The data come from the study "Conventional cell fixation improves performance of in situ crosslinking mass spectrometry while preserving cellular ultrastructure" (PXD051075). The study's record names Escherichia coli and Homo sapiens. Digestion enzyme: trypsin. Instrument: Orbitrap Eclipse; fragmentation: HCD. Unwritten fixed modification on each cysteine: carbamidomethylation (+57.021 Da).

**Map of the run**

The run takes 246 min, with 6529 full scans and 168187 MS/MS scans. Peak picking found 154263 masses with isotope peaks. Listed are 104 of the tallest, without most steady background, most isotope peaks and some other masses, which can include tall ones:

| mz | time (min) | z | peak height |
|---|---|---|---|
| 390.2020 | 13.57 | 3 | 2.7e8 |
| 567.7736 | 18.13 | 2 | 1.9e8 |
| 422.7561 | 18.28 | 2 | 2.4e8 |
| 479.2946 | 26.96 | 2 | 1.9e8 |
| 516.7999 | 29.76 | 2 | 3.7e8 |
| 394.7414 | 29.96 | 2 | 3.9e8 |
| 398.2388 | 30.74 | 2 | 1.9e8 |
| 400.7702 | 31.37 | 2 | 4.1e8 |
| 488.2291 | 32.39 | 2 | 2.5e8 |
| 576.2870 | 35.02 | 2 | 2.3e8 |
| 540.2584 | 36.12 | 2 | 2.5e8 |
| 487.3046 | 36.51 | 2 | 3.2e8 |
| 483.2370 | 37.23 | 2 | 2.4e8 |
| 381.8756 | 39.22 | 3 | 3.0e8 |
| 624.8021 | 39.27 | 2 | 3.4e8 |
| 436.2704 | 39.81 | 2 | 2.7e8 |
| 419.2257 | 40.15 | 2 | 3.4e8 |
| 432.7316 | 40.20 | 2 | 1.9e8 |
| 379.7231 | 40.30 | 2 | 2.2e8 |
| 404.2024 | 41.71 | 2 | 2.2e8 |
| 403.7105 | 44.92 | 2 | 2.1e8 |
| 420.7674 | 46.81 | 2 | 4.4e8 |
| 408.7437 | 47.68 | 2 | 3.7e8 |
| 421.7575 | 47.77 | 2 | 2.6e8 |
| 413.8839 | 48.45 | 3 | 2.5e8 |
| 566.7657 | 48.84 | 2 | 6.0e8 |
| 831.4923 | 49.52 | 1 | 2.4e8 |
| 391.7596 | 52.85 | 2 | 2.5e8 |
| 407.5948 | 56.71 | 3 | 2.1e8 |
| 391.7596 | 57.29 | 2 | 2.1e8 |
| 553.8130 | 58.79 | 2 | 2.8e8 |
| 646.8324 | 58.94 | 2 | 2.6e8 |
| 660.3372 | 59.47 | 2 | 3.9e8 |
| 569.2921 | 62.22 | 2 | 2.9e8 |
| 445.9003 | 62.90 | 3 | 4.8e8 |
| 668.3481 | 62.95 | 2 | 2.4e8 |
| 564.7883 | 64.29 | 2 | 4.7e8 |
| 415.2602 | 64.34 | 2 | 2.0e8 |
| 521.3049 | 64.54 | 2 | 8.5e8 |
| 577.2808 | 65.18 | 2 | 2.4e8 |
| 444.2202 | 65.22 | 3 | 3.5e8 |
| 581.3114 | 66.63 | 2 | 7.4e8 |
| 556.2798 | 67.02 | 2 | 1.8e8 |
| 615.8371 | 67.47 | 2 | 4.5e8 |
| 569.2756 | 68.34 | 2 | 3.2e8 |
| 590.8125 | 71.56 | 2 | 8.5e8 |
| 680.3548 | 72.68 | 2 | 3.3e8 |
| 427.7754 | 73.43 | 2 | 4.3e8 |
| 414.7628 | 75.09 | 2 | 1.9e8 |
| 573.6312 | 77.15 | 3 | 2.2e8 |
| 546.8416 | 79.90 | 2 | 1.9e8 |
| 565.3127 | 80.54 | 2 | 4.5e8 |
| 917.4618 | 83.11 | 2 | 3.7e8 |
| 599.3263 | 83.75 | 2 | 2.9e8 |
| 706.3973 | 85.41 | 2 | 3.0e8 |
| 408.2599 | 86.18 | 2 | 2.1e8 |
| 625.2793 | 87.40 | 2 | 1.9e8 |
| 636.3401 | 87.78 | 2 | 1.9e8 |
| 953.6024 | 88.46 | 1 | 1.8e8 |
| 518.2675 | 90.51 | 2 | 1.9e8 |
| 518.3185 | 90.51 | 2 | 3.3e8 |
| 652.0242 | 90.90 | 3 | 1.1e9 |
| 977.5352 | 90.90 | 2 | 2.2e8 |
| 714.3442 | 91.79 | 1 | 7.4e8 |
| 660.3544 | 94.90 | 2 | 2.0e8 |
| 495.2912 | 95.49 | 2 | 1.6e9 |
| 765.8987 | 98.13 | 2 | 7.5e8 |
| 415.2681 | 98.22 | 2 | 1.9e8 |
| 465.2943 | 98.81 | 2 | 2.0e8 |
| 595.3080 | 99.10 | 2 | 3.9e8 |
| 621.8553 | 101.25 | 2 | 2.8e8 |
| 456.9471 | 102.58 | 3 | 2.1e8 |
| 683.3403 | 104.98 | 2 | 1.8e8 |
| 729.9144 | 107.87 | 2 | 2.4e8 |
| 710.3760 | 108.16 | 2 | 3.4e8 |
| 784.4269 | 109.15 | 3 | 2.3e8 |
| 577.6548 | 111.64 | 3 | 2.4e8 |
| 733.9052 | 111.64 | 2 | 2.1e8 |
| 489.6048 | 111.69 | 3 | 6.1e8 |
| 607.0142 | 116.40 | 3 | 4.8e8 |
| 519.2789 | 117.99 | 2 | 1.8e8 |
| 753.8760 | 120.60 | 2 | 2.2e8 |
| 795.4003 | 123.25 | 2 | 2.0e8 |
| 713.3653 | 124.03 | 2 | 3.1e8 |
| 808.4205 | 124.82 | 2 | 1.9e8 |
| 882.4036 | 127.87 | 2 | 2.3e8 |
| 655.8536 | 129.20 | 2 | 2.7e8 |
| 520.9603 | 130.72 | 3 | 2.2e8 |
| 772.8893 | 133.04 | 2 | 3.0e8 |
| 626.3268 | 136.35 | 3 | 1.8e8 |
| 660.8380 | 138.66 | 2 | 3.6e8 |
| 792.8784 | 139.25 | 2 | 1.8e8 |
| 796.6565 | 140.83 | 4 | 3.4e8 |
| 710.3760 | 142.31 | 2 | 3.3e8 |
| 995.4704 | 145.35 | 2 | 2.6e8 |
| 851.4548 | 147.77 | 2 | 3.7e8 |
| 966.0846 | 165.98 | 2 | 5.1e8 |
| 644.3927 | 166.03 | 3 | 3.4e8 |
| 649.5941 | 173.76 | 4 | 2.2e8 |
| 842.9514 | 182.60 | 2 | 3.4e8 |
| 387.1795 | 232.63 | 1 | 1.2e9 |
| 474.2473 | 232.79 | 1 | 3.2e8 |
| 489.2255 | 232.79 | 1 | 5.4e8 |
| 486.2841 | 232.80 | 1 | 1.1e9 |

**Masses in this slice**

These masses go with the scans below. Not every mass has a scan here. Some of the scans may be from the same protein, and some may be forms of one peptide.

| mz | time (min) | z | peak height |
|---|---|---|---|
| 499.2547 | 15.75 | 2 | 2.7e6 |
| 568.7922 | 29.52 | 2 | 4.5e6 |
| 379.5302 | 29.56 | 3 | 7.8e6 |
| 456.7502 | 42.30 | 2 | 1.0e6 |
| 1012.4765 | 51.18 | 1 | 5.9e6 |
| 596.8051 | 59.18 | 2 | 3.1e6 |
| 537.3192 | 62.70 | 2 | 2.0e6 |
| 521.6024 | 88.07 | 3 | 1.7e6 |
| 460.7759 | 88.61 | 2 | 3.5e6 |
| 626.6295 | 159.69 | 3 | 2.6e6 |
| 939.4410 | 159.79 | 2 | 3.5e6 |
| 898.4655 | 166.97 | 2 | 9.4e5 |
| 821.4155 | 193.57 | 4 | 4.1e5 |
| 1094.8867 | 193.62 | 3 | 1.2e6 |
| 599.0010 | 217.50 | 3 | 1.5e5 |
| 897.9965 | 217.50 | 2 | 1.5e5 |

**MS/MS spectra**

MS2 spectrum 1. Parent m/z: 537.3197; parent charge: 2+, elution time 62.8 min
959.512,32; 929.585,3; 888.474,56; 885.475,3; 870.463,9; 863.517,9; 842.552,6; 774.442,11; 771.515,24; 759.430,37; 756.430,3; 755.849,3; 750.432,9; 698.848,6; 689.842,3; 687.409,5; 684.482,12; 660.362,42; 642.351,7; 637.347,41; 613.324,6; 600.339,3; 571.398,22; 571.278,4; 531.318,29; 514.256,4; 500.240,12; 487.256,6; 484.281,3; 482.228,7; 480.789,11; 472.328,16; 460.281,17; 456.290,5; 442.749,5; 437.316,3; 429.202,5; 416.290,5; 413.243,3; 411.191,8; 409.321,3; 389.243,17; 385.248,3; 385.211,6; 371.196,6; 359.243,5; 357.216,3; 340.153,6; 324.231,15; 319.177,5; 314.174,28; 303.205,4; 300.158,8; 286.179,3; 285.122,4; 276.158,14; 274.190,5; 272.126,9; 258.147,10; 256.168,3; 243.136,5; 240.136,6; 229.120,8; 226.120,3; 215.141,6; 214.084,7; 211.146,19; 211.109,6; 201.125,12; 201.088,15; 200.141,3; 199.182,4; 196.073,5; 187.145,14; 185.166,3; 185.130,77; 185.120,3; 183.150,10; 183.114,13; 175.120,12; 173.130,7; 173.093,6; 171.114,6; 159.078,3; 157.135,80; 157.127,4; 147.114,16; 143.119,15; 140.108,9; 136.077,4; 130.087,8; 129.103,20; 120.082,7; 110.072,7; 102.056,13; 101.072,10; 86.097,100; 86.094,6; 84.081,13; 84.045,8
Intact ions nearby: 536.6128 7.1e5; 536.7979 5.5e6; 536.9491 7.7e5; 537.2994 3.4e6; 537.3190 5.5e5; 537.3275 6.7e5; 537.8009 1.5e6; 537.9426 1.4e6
Labelled peaks: imm L/I at 86.097, y6 at 771.515, y4 at 571.398, y3 at 472.328, y1 at 175.120, y5 at 684.482, b3-H2O at 214.084, y7 at 842.552, y2 at 359.243, y8-H2O++ at 456.290, b4-H2O at 285.122, y8 at 929.585
Putative peptide: GSSASLVLK[+56.0262]R 0.75

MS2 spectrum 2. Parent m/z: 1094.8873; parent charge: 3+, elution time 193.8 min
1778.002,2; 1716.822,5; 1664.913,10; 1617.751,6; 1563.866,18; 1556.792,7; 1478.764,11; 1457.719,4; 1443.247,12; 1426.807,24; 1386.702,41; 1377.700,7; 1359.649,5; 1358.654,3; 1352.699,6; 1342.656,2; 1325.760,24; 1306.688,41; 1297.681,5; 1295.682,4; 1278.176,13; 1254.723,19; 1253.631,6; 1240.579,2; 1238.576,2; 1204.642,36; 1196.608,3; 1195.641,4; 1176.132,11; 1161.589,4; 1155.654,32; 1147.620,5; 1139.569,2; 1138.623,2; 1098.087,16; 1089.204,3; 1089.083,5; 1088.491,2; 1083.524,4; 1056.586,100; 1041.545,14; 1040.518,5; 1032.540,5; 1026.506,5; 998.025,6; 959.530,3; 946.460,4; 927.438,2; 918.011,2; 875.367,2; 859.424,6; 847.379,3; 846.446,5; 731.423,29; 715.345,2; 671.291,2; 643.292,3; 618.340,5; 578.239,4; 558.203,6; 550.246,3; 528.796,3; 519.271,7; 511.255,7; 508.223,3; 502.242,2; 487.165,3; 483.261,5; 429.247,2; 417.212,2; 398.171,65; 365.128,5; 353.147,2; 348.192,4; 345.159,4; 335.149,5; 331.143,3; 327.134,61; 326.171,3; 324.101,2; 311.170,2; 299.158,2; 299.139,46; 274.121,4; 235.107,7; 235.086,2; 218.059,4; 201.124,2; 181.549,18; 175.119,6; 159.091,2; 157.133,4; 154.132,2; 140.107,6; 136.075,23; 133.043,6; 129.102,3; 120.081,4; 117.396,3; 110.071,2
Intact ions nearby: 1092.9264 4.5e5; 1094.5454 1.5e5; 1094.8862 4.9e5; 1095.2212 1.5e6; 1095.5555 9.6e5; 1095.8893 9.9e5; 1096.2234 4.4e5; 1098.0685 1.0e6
Labelled peaks: y8 at 1056.586, b3 at 398.171, b2 at 327.134, a2 at 299.139, y25++ at 1386.702, y24++ at 1306.688, y22++ at 1204.642, y9 at 1155.654, y5 at 731.423, y12 at 1426.807, y11 at 1325.760, imm Y at 136.075, y10 at 1254.723, y13 at 1563.866, y19++ at 1098.087, y18++ at 1041.545, y23++ at 1278.176, y26++ at 1443.247, y21++ at 1176.132, y27++ at 1478.764, y14 at 1664.913, b4 at 511.255, y3 at 519.271, int(YA) at 235.107, y25-H2O++ at 1377.700, y1 at 175.119, imm C(cam) at 133.043, y17++ at 998.025, y20++ at 1147.620, y2 at 335.149, y18-H2O++ at 1032.540, y6 at 846.446, y4 at 618.340, int(CGF) at 365.128, a4 at 483.261, y19-H2O++ at 1089.083, y24-H2O++ at 1297.681, int(LC) at 274.121, imm F at 120.081, y22-H2O++ at 1195.641, int(K[+56.0262]C) at 345.159, int(YAL) at 348.192, int(CG) at 218.059, y8++ at 528.796, int(YALC) at 508.223, int(LCG) at 331.143, a5 at 643.292, a7 at 847.379, prec-NH3+++ at 1089.204, y7 at 959.530, int(PLD) at 326.171, imm H at 110.071, b10 at 1088.491, y3-NH3 at 502.242, b7 at 875.367, y9-NH3 at 1138.623, int(LS) at 201.124, y16++ at 918.011, b5 at 671.291, y15 at 1778.002
Putative peptide: YYALCGFGGVLSCGLTHTAVVPLDLVK[+56.0262]CR 0.90

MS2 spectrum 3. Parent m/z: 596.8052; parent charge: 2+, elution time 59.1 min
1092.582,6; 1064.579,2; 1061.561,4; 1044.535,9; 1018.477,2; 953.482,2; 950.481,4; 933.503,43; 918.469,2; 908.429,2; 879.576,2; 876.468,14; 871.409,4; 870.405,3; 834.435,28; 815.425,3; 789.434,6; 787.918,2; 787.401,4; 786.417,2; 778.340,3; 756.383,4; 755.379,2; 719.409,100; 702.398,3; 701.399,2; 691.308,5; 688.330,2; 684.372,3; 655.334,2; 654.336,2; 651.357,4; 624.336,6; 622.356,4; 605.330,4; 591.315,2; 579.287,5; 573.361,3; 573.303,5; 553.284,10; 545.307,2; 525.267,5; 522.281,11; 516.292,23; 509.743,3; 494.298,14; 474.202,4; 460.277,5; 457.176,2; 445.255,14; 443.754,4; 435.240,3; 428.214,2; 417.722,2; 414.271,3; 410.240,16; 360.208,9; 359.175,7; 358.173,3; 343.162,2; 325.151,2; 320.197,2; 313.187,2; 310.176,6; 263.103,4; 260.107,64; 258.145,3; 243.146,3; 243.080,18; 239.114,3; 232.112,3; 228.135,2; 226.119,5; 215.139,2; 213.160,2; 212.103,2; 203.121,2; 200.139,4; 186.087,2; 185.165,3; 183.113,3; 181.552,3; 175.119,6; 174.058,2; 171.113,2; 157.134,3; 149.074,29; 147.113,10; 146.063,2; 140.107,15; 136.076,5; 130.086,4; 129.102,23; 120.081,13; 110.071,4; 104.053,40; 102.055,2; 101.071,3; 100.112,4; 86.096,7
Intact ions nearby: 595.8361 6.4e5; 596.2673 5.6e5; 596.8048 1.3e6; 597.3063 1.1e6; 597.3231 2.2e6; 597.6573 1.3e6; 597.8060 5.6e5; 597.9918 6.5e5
Labelled peaks: y5 at 719.409, b2 at 260.107, y7 at 933.503, imm M at 104.053, y6 at 834.435, y1-H2O at 129.102, b2-NH3 at 243.080, int(PQK[+56.0262]) at 410.240, y3 at 494.298, y8-H2O++ at 522.281, y1 at 147.113, y5++ at 360.208, y8-NH3 at 1044.535, b3 at 359.175, y2 at 310.176, int(PQK[+56.0262]Y) at 573.303, imm Y at 136.076, int(PQ) at 226.119, int(DPQK[+56.0262]) at 525.267, y1-NH3 at 130.086, y4 at 622.356, int(QV-CO) at 200.139, y8 at 1061.561, y4-NH3 at 605.330, b4 at 474.202, a2 at 232.112, imm Q at 101.071, int(QV) at 228.135, int(QK[+56.0262]) at 313.187, int(QVD) at 343.162, b4-NH3 at 457.176, y6++ at 417.722
Putative peptide: MQVDPQK[+56.0262]YK 0.90

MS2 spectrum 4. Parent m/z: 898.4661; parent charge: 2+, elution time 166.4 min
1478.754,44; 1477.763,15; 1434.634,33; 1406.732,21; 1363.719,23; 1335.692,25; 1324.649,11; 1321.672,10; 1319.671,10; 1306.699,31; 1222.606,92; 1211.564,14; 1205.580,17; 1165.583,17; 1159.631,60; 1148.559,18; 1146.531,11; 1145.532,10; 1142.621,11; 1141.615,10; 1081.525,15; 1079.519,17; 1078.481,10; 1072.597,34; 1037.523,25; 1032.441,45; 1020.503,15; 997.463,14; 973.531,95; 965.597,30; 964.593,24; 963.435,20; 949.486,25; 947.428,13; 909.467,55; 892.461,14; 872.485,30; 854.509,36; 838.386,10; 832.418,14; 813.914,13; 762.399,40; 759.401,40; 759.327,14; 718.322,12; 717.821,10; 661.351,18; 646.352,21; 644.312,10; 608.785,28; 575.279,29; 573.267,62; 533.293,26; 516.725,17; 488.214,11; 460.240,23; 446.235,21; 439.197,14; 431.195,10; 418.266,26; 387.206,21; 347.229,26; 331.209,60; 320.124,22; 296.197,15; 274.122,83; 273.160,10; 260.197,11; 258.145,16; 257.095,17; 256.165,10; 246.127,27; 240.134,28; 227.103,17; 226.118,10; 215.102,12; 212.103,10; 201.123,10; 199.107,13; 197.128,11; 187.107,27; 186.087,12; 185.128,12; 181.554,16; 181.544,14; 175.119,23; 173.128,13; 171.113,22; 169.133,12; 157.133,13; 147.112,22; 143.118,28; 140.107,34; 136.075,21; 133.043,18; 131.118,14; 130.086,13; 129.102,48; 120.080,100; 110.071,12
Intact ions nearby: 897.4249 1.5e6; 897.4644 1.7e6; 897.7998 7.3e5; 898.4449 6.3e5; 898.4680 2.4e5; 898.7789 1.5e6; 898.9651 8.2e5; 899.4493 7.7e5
Labelled peaks: imm F at 120.080, y8 at 973.531, y3 at 331.209, y10 at 1159.631, y13 at 1478.754, y6 at 759.401, y9 at 1072.597, y11 at 1306.699, y7 at 872.485, y5 at 575.279, a2 at 143.118, b10 at 1037.523, y1 at 175.119, y12 at 1363.719, int(FN[+0.9840]G) at 320.124, b2 at 171.113, y4 at 446.235, b10-NH3 at 1020.503, y10-H2O isotope at 1142.621, y10-H2O at 1141.615
Putative peptide: GIFN[+0.9840]GFSVTLK[+56.0262]EDGVR 0.90

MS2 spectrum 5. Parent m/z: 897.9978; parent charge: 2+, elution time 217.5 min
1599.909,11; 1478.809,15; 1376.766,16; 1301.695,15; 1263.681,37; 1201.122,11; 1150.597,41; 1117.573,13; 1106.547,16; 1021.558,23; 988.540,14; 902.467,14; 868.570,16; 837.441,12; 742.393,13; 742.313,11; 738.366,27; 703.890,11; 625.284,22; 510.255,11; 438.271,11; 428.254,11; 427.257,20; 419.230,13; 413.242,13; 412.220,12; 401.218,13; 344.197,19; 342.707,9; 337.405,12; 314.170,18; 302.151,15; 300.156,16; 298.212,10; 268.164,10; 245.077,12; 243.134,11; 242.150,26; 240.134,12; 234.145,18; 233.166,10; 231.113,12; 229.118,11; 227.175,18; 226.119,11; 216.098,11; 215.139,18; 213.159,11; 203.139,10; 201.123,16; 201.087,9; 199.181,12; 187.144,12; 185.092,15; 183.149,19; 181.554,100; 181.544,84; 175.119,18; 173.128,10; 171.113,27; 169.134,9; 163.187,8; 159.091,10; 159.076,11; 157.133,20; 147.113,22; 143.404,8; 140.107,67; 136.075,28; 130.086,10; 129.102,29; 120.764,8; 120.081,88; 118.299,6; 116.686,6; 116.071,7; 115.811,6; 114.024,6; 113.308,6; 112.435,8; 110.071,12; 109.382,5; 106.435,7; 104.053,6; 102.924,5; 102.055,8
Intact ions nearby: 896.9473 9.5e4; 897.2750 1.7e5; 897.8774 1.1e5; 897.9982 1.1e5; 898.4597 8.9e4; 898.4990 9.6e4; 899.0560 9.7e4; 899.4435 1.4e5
Labelled peaks: imm F at 120.081, y9 at 1150.597, y10 at 1263.681, y1-H2O at 129.102, y6 at 738.366, b2 at 171.113, y8 at 1021.558, y5 at 625.284, y1 at 147.113, int(LEK[+56.0262]) at 427.257, y2 at 234.145, y11 at 1376.766, b4 at 419.230, b4-H2O at 401.218, int(EK[+56.0262]V) at 413.242, y7 at 837.441, y4 at 510.255, y1-NH3 at 130.086, imm E at 102.055
Putative peptide: VAFTLLEK[+56.0262]VLDEFSK 0.90

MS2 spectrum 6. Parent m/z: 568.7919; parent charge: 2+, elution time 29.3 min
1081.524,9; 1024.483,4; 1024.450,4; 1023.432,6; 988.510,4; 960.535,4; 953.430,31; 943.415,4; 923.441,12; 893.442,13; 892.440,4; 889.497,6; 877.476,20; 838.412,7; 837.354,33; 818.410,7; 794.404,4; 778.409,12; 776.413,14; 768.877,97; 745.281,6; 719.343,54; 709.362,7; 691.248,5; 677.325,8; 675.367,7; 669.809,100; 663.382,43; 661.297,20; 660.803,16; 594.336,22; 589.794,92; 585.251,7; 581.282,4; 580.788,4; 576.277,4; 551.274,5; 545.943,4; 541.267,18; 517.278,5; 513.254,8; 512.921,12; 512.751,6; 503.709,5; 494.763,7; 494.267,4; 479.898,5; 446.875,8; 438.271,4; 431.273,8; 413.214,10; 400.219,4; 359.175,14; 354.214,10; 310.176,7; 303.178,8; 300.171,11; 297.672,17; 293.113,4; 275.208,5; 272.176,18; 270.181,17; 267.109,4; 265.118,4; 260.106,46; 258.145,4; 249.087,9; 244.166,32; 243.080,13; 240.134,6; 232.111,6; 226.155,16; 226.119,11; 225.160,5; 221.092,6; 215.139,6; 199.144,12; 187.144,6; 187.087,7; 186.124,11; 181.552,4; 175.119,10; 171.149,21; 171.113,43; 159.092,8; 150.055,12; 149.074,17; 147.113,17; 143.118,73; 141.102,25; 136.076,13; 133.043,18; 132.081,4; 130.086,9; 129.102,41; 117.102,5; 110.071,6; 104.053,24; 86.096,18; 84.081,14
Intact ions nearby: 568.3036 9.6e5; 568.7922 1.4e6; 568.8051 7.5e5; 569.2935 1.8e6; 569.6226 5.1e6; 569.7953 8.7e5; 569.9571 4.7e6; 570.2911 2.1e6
Against scan 3, the neutral mass is about 56.03 Da lighter. The peaks in common include scan 3's b2, b3, y1 and y2. Shifted by that mass: that scan's y3 to 438.271, y5 to 663.382, y6 to 778.409, y7 to 877.476.
Labelled peaks: b2 at 260.106, y5 at 663.382, y1-H2O at 129.102, imm M at 104.053, y7 at 877.476, y1 at 147.113, b3 at 359.175, imm K-NH3 at 84.081, b2-NH3 at 243.080, imm Y at 136.076, y6 at 778.409, y1-NH3 at 130.086, y8-NH3++ at 494.763, y2 at 310.176, a2 at 232.111, y3 at 438.271, y8-H2O++ at 494.267, y8-NH3 at 988.510
Putative peptide: MQVDPQKYK 0.99
Probably co-isolated: AVVVCPKDEDYKQR (3+, m/z 569.62): b2 at 171.113, y1 at 175.119, b3 at 270.181, y2 at 303.178, y3 at 431.273, y4 at 594.336, y5 at 709.362, y7 at 953.430, y8 at 1081.524

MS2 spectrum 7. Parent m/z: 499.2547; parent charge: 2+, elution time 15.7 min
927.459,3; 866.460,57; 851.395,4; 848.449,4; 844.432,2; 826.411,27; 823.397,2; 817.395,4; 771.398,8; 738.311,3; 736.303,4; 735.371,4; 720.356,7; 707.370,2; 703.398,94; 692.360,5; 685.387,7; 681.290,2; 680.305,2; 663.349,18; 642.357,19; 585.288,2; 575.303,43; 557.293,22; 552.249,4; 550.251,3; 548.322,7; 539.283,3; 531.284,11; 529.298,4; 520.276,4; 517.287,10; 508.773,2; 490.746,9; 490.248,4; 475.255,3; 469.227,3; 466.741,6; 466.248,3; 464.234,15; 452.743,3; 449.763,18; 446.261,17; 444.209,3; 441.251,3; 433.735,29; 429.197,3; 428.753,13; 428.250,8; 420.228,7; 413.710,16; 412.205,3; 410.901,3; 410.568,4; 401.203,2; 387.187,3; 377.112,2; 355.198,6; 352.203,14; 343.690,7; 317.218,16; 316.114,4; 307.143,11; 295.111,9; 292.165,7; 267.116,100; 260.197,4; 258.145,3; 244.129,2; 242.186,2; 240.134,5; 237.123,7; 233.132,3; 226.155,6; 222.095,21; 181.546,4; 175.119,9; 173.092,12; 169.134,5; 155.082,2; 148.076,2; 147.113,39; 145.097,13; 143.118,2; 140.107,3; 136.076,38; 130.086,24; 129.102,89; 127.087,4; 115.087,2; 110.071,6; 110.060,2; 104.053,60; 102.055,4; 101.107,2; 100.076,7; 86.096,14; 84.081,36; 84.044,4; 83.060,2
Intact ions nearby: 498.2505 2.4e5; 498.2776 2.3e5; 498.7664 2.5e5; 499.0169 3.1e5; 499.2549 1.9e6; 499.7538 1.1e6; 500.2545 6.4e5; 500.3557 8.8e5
Labelled peaks: a2 at 267.116, y6 at 703.398, y1-H2O at 129.102, imm M at 104.053, y7 at 866.460, y5 at 575.303, y1 at 147.113, imm Y at 136.076, imm K-NH3 at 84.081, y7++ at 433.735, y1-NH3 at 130.086, y5-H2O at 557.293, y4 at 446.261, y3 at 317.218, imm L/I at 86.096, y6++ at 352.203, b2 at 295.111, prec-NH3++ at 490.746, y4-H2O at 428.250, int(YK) at 292.165, y6-NH3++ at 343.690, y6-H2O at 685.387, int(KE-H2O) at 240.134, int(EEG) at 316.114, imm E at 102.055, b7 at 851.395, prec-H2O++ at 490.248, imm E-H2O at 84.044, y2 at 260.197, y7-H2O at 848.449, b4 at 552.249, b6 at 738.311, int(KEEG) at 444.209, int(EEGL) at 429.197, int(KE) at 258.145, int(YKEE) at 550.251, int(KEE) at 387.187, b5 at 681.290, imm K at 101.107, a7 at 823.397, y2-H2O at 242.186
Putative peptide: MYKEEGLK 0.99
Probably co-isolated: ATYDKLCK (2+, m/z 499.75): b2 at 173.092, y2 at 307.143, y3 at 420.228, y4 at 548.322, y5 at 663.349, b6 at 692.360, y6 at 826.411, y7 at 927.459

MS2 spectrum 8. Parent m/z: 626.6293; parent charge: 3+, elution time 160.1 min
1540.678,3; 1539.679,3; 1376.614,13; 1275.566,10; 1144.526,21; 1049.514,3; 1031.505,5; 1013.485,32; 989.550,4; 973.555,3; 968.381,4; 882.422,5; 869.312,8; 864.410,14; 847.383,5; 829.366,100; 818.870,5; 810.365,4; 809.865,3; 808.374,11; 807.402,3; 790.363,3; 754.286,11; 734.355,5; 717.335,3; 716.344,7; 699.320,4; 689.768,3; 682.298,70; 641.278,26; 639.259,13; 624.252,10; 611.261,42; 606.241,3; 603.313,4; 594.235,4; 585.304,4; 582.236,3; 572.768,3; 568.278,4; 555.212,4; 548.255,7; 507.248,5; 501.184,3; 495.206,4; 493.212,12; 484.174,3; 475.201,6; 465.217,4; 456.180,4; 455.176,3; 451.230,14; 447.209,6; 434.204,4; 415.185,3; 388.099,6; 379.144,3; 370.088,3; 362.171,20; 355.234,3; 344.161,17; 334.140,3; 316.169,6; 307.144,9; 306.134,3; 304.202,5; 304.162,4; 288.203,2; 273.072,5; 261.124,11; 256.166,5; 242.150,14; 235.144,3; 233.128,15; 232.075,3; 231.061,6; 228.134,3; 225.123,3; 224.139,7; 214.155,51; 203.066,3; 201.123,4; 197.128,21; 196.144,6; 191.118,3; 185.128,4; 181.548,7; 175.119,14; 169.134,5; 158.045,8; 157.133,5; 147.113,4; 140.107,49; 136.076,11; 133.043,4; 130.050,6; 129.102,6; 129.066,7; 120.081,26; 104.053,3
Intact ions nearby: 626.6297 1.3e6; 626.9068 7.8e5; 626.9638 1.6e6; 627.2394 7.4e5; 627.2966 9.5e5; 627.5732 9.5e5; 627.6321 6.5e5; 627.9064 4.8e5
Labelled peaks: y6 at 829.366, y5 at 682.298, a2 at 214.155, y4 at 611.261, y7 at 1013.485, imm F at 120.081, y8 at 1144.526, int(PYT) at 362.171, int(PYT-H2O) at 344.161, int(PY-CO) at 233.128, y1 at 175.119, b2 at 242.150, y3 at 451.230, y10 at 1376.614, int(PYTM) at 493.212, imm Y at 136.076, int(PY) at 261.124, int(PYTMMK[+56.0262]) at 808.374, y9 at 1275.566, int(PYTMM) at 624.252, int(TMMK[+56.0262]) at 548.255, b2-H2O at 224.139, b6-H2O at 716.344, int(MK[+56.0262]) at 316.169, int(MMK[+56.0262]) at 447.209, y7++ at 507.248, b7-H2O at 847.383, y12++ at 818.870, b6 at 734.355, b8-H2O at 1031.505, y2 at 304.162, y3-NH3 at 434.204, b5-H2O at 585.304, y4-NH3 at 594.235, b5 at 603.313, imm C(cam) at 133.043, y12-H2O++ isotope at 810.365, b2-NH3 at 225.123, int(FAC) at 379.144, b8 at 1049.514, y12-H2O++ at 809.865, y11 isotope at 1540.678, y6++ at 415.185, y4++ at 306.134, imm M at 104.053, y8++ at 572.768, y11 at 1539.679, b6-NH3 at 717.335, int(AC) at 232.075
Putative peptide: QIPYTMMK[+56.0262]FACFER 0.90

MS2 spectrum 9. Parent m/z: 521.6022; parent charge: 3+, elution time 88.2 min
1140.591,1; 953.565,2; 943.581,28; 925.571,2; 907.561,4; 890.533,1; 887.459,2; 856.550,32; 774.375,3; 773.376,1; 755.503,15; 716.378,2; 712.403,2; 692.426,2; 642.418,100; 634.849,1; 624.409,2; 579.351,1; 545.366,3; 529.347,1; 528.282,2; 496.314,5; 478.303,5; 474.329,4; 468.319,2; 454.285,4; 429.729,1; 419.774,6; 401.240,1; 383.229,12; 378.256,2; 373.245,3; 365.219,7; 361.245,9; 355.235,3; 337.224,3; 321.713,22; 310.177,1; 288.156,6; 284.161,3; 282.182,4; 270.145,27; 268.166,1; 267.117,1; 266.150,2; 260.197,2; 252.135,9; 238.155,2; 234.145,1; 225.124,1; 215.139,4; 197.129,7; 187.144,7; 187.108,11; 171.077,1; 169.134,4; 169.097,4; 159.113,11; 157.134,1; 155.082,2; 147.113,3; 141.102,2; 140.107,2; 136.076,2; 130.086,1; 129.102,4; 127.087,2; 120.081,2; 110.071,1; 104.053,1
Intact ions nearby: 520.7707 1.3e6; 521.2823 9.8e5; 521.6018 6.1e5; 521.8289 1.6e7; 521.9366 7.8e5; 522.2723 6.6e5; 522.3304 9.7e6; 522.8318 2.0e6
Labelled peaks: y1-H2O at 129.102, y1 at 147.113, y4 at 528.282, imm F at 120.081, y5 at 712.403, y11++ at 716.378, imm Y at 136.076, y2 at 310.177, imm M at 104.053, y9 at 1140.591, a2 at 267.117, y10++ at 634.849, y1-NH3 at 130.086
Putative peptide: MYKEEGLK[+56.0262]AFYK 0.40

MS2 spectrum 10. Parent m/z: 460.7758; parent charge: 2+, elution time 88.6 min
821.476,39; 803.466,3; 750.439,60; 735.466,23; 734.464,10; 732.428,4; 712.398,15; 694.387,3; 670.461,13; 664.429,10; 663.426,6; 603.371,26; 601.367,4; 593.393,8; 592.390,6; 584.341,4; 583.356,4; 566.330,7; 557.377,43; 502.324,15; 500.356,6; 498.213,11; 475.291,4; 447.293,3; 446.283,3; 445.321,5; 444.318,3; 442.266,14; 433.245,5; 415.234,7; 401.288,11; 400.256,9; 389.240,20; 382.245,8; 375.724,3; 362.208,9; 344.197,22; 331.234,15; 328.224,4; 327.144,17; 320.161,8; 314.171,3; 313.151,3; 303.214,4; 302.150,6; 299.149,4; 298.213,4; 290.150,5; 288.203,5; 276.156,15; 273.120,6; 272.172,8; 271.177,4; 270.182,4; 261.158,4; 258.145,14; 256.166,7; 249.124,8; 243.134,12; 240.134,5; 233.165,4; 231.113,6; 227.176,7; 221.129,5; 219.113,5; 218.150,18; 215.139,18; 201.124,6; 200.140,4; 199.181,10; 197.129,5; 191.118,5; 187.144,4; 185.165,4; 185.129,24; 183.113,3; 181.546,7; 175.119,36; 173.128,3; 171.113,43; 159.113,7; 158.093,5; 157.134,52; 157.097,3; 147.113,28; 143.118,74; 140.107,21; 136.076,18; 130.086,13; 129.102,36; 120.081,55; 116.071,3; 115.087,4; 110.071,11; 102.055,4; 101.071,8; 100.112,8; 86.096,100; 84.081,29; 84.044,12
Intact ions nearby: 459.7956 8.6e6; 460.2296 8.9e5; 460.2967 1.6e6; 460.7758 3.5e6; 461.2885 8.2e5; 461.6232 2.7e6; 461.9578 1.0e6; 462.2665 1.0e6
Relative to scan 5, the neutral mass is about 874.44 Da lighter. Shared peaks include that scan's b2 and y1. Moved by the same mass: scan 5's y9 to 276.156 (y2 here), y10 to 389.240 (y3 here), y11 to 502.324 (y4 here).
Labelled peaks: imm L/I at 86.096, a2 at 143.118, y6 at 750.439, imm F at 120.081, b2 at 171.113, y7 at 821.476, y1-H2O at 129.102, imm K-NH3 at 84.081, y1 at 147.113, y5 at 603.371, int(FTL-H2O) at 344.197, y3 at 389.240, y4 at 502.324, y2 at 276.156, y2-H2O at 258.145, y1-NH3 at 130.086, imm E-H2O at 84.044, int(FTL) at 362.208, int(AFT) at 320.161, int(AFT-H2O) at 302.150, int(AFTL) at 433.245, y6-H2O at 732.428, int(FTLL) at 475.291, imm E at 102.055, int(TLL) at 328.224, y7-H2O at 803.466, y6++ at 375.724
Putative peptide: VAFTLLEK 0.99

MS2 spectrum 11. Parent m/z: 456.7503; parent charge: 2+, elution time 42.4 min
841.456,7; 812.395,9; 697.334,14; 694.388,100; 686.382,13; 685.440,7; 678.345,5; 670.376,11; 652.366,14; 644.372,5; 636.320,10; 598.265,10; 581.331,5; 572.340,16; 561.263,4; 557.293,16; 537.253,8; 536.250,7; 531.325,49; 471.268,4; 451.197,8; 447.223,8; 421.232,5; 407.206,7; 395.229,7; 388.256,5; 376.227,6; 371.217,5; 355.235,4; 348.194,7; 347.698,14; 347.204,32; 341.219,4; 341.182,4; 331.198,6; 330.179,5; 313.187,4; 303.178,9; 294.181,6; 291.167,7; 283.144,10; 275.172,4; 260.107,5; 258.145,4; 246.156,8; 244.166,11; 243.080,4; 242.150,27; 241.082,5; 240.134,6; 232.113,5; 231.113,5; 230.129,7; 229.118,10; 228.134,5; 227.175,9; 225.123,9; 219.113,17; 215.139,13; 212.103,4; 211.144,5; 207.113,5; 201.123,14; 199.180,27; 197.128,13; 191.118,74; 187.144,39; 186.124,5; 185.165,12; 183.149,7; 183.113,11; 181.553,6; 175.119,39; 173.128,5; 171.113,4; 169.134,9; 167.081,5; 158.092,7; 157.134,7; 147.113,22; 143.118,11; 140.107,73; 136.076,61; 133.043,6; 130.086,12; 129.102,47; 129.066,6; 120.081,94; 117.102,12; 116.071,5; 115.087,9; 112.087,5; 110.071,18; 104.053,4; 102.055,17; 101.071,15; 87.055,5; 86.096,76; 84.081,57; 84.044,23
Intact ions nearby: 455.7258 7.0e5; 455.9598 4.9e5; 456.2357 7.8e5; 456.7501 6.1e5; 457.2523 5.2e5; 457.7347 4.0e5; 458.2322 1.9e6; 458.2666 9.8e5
Labelled peaks: y5 at 694.388, imm F at 120.081, a2 at 191.118, imm Y at 136.076, y4 at 531.325, y1 at 175.119, y3 at 347.204, b2 at 219.113, y5++ at 347.698, y2 at 246.156, y1-NH3 at 158.092, y6 at 841.456, imm R-NH3 at 112.087, y6++ at 421.232, y3-NH3 at 330.179
Putative peptide: AFYK[+56.0262]TAR 0.90

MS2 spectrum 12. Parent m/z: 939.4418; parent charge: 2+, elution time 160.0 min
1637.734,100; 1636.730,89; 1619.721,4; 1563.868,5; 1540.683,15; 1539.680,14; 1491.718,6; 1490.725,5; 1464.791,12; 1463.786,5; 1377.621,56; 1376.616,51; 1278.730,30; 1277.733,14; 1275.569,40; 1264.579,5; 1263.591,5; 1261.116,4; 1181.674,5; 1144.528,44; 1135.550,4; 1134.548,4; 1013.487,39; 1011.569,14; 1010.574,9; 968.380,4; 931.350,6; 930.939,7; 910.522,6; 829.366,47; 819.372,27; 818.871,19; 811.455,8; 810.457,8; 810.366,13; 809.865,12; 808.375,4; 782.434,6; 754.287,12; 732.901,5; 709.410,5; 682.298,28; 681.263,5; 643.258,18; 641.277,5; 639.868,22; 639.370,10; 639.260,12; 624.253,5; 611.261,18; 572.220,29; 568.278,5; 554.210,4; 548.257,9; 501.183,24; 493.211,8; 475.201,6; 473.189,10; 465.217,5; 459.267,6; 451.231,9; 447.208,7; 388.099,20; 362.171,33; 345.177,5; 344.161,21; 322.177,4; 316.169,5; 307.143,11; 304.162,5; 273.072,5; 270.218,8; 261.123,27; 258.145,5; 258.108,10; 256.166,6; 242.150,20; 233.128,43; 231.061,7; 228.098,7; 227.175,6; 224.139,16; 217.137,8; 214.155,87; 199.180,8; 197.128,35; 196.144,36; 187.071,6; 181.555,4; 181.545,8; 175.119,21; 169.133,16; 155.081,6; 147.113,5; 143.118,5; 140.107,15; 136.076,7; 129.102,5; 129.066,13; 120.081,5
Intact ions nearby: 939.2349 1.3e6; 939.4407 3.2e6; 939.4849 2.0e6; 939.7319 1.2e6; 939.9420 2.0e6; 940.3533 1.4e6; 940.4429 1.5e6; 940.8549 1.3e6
The same neutral mass as scan 8, in a different charge state and at about the same time. The peaks in common include scan 8's y5, y6, y7, y8, y9, y10, y11 and y12++.
Labelled peaks: y12 isotope at 1637.734, y12 at 1636.730, a2 at 214.155, y10 isotope at 1377.621, y10 at 1376.616, y6 at 829.366, y8 at 1144.528, y9 at 1275.569, y7 at 1013.487, int(PYT) at 362.171, y5 at 682.298, y12++ isotope at 819.372, y1 at 175.119, int(PYT-H2O) at 344.161, b2 at 242.150, y12++ at 818.871, y4 at 611.261, b2-H2O at 224.139, y11 isotope at 1540.683, y11 at 1539.680, y12-H2O++ isotope at 810.366, y12-H2O++ at 809.865, int(TMMK[+56.0262]) at 548.257, y3 at 451.231, int(PYTM) at 493.211, imm Y at 136.076, int(MMK[+56.0262]) at 447.208, int(PYTMM) at 624.253, y2 at 304.162, imm F at 120.081, b3-NH3 at 322.177, int(PYTMMK[+56.0262]) at 808.375
Putative peptide: QIPYTMMK[+56.0262]FACFER 0.90

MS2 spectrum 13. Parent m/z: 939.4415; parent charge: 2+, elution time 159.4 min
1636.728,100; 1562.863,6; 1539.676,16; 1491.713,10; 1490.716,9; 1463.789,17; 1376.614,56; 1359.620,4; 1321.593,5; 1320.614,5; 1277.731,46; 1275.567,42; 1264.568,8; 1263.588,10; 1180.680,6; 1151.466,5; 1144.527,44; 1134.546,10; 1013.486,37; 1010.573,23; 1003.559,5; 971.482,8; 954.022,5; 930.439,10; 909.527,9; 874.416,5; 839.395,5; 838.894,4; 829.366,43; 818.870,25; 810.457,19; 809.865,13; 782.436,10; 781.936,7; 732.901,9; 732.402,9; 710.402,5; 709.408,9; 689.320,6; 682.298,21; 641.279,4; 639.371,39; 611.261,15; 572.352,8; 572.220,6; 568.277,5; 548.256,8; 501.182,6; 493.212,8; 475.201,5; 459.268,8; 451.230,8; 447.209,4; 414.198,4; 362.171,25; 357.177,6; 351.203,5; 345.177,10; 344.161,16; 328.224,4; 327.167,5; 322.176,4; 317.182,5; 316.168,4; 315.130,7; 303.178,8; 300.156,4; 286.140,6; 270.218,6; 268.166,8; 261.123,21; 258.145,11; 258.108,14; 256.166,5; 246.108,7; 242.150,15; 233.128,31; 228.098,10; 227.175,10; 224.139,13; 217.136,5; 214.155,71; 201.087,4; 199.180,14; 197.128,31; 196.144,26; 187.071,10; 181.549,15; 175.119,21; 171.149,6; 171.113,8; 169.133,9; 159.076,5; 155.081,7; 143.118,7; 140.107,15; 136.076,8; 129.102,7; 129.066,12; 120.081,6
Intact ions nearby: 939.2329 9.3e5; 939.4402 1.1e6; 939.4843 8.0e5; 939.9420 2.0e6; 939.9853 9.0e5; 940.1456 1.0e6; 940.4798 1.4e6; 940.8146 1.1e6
The same precursor as scan 12. Shared peaks include scan 12's y6, y7, y8, y9, y10, y11, y12 and y12++.
Labelled peaks: y12 at 1636.728, a2 at 214.155, y10 at 1376.614, y8 at 1144.527, y6 at 829.366, y9 at 1275.567, y7 at 1013.486, int(PY-CO) at 233.128, int(PYT) at 362.171, y12++ at 818.870, y1 at 175.119, int(PY) at 261.123, y5 at 682.298, y11 at 1539.676, int(PYT-H2O) at 344.161, y4 at 611.261, b2 at 242.150, b2-H2O at 224.139, y12-H2O++ at 809.865, prec-H2O++ at 930.439, int(PYTM) at 493.212, imm Y at 136.076, y3 at 451.230, int(TMMK[+56.0262]) at 548.256, imm F at 120.081, int(MK[+56.0262]) at 316.168, b3-NH3 at 322.176, int(MMK[+56.0262]) at 447.209
Putative peptide: QIPYTMMK[+56.0262]FACFER 0.90

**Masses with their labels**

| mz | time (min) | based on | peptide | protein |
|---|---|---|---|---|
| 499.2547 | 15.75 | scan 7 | MYKEEGLK | SLC25A3 |
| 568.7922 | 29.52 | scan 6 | MQVDPQKYK | SLC25A3 |
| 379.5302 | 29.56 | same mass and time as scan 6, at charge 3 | MQVDPQKYK | SLC25A3 |
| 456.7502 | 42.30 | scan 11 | AFYK[+56.0262]TAR | YKT6 |
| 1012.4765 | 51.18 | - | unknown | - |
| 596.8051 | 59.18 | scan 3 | MQVDPQK[+56.0262]YK | SLC25A3 |
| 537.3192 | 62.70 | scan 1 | GSSASLVLK[+56.0262]R (uncertain) | SLC25A3, if the peptide is right |
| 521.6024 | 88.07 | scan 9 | MYKEEGLK[+56.0262]AFYK (only a guess) | SLC25A3, if the peptide is right |
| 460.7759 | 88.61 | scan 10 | VAFTLLEK | YKT6 |
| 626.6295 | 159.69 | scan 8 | QIPYTMMK[+56.0262]FACFER | SLC25A3 |
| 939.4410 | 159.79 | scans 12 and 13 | QIPYTMMK[+56.0262]FACFER | SLC25A3 |
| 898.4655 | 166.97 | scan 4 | GIFN[+0.9840]GFSVTLK[+56.0262]EDGVR | SLC25A3 |
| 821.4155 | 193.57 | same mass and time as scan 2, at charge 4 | YYALCGFGGVLSCGLTHTAVVPLDLVK[+56.0262]CR | a variant or close relative of SLC25A3 |
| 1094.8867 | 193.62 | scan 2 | YYALCGFGGVLSCGLTHTAVVPLDLVK[+56.0262]CR | a variant or close relative of SLC25A3 |
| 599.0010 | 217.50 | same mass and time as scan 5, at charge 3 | VAFTLLEK[+56.0262]VLDEFSK | YKT6 |
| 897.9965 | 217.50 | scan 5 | VAFTLLEK[+56.0262]VLDEFSK | YKT6 |

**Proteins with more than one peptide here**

- Scans 2, 3, 4, 6, 7, 8, 12 and 13: 5 peptides of Solute carrier family 25 member 3 (SLC25A3, Q00325) or of its close relatives. Scans 1 and 9 may belong here too.
- Scans 5, 10 and 11: 3 peptides of Synaptobrevin homolog YKT6 (YKT6, O15498). These scans cover residues 89-103 and 183-189 of its 198 residues.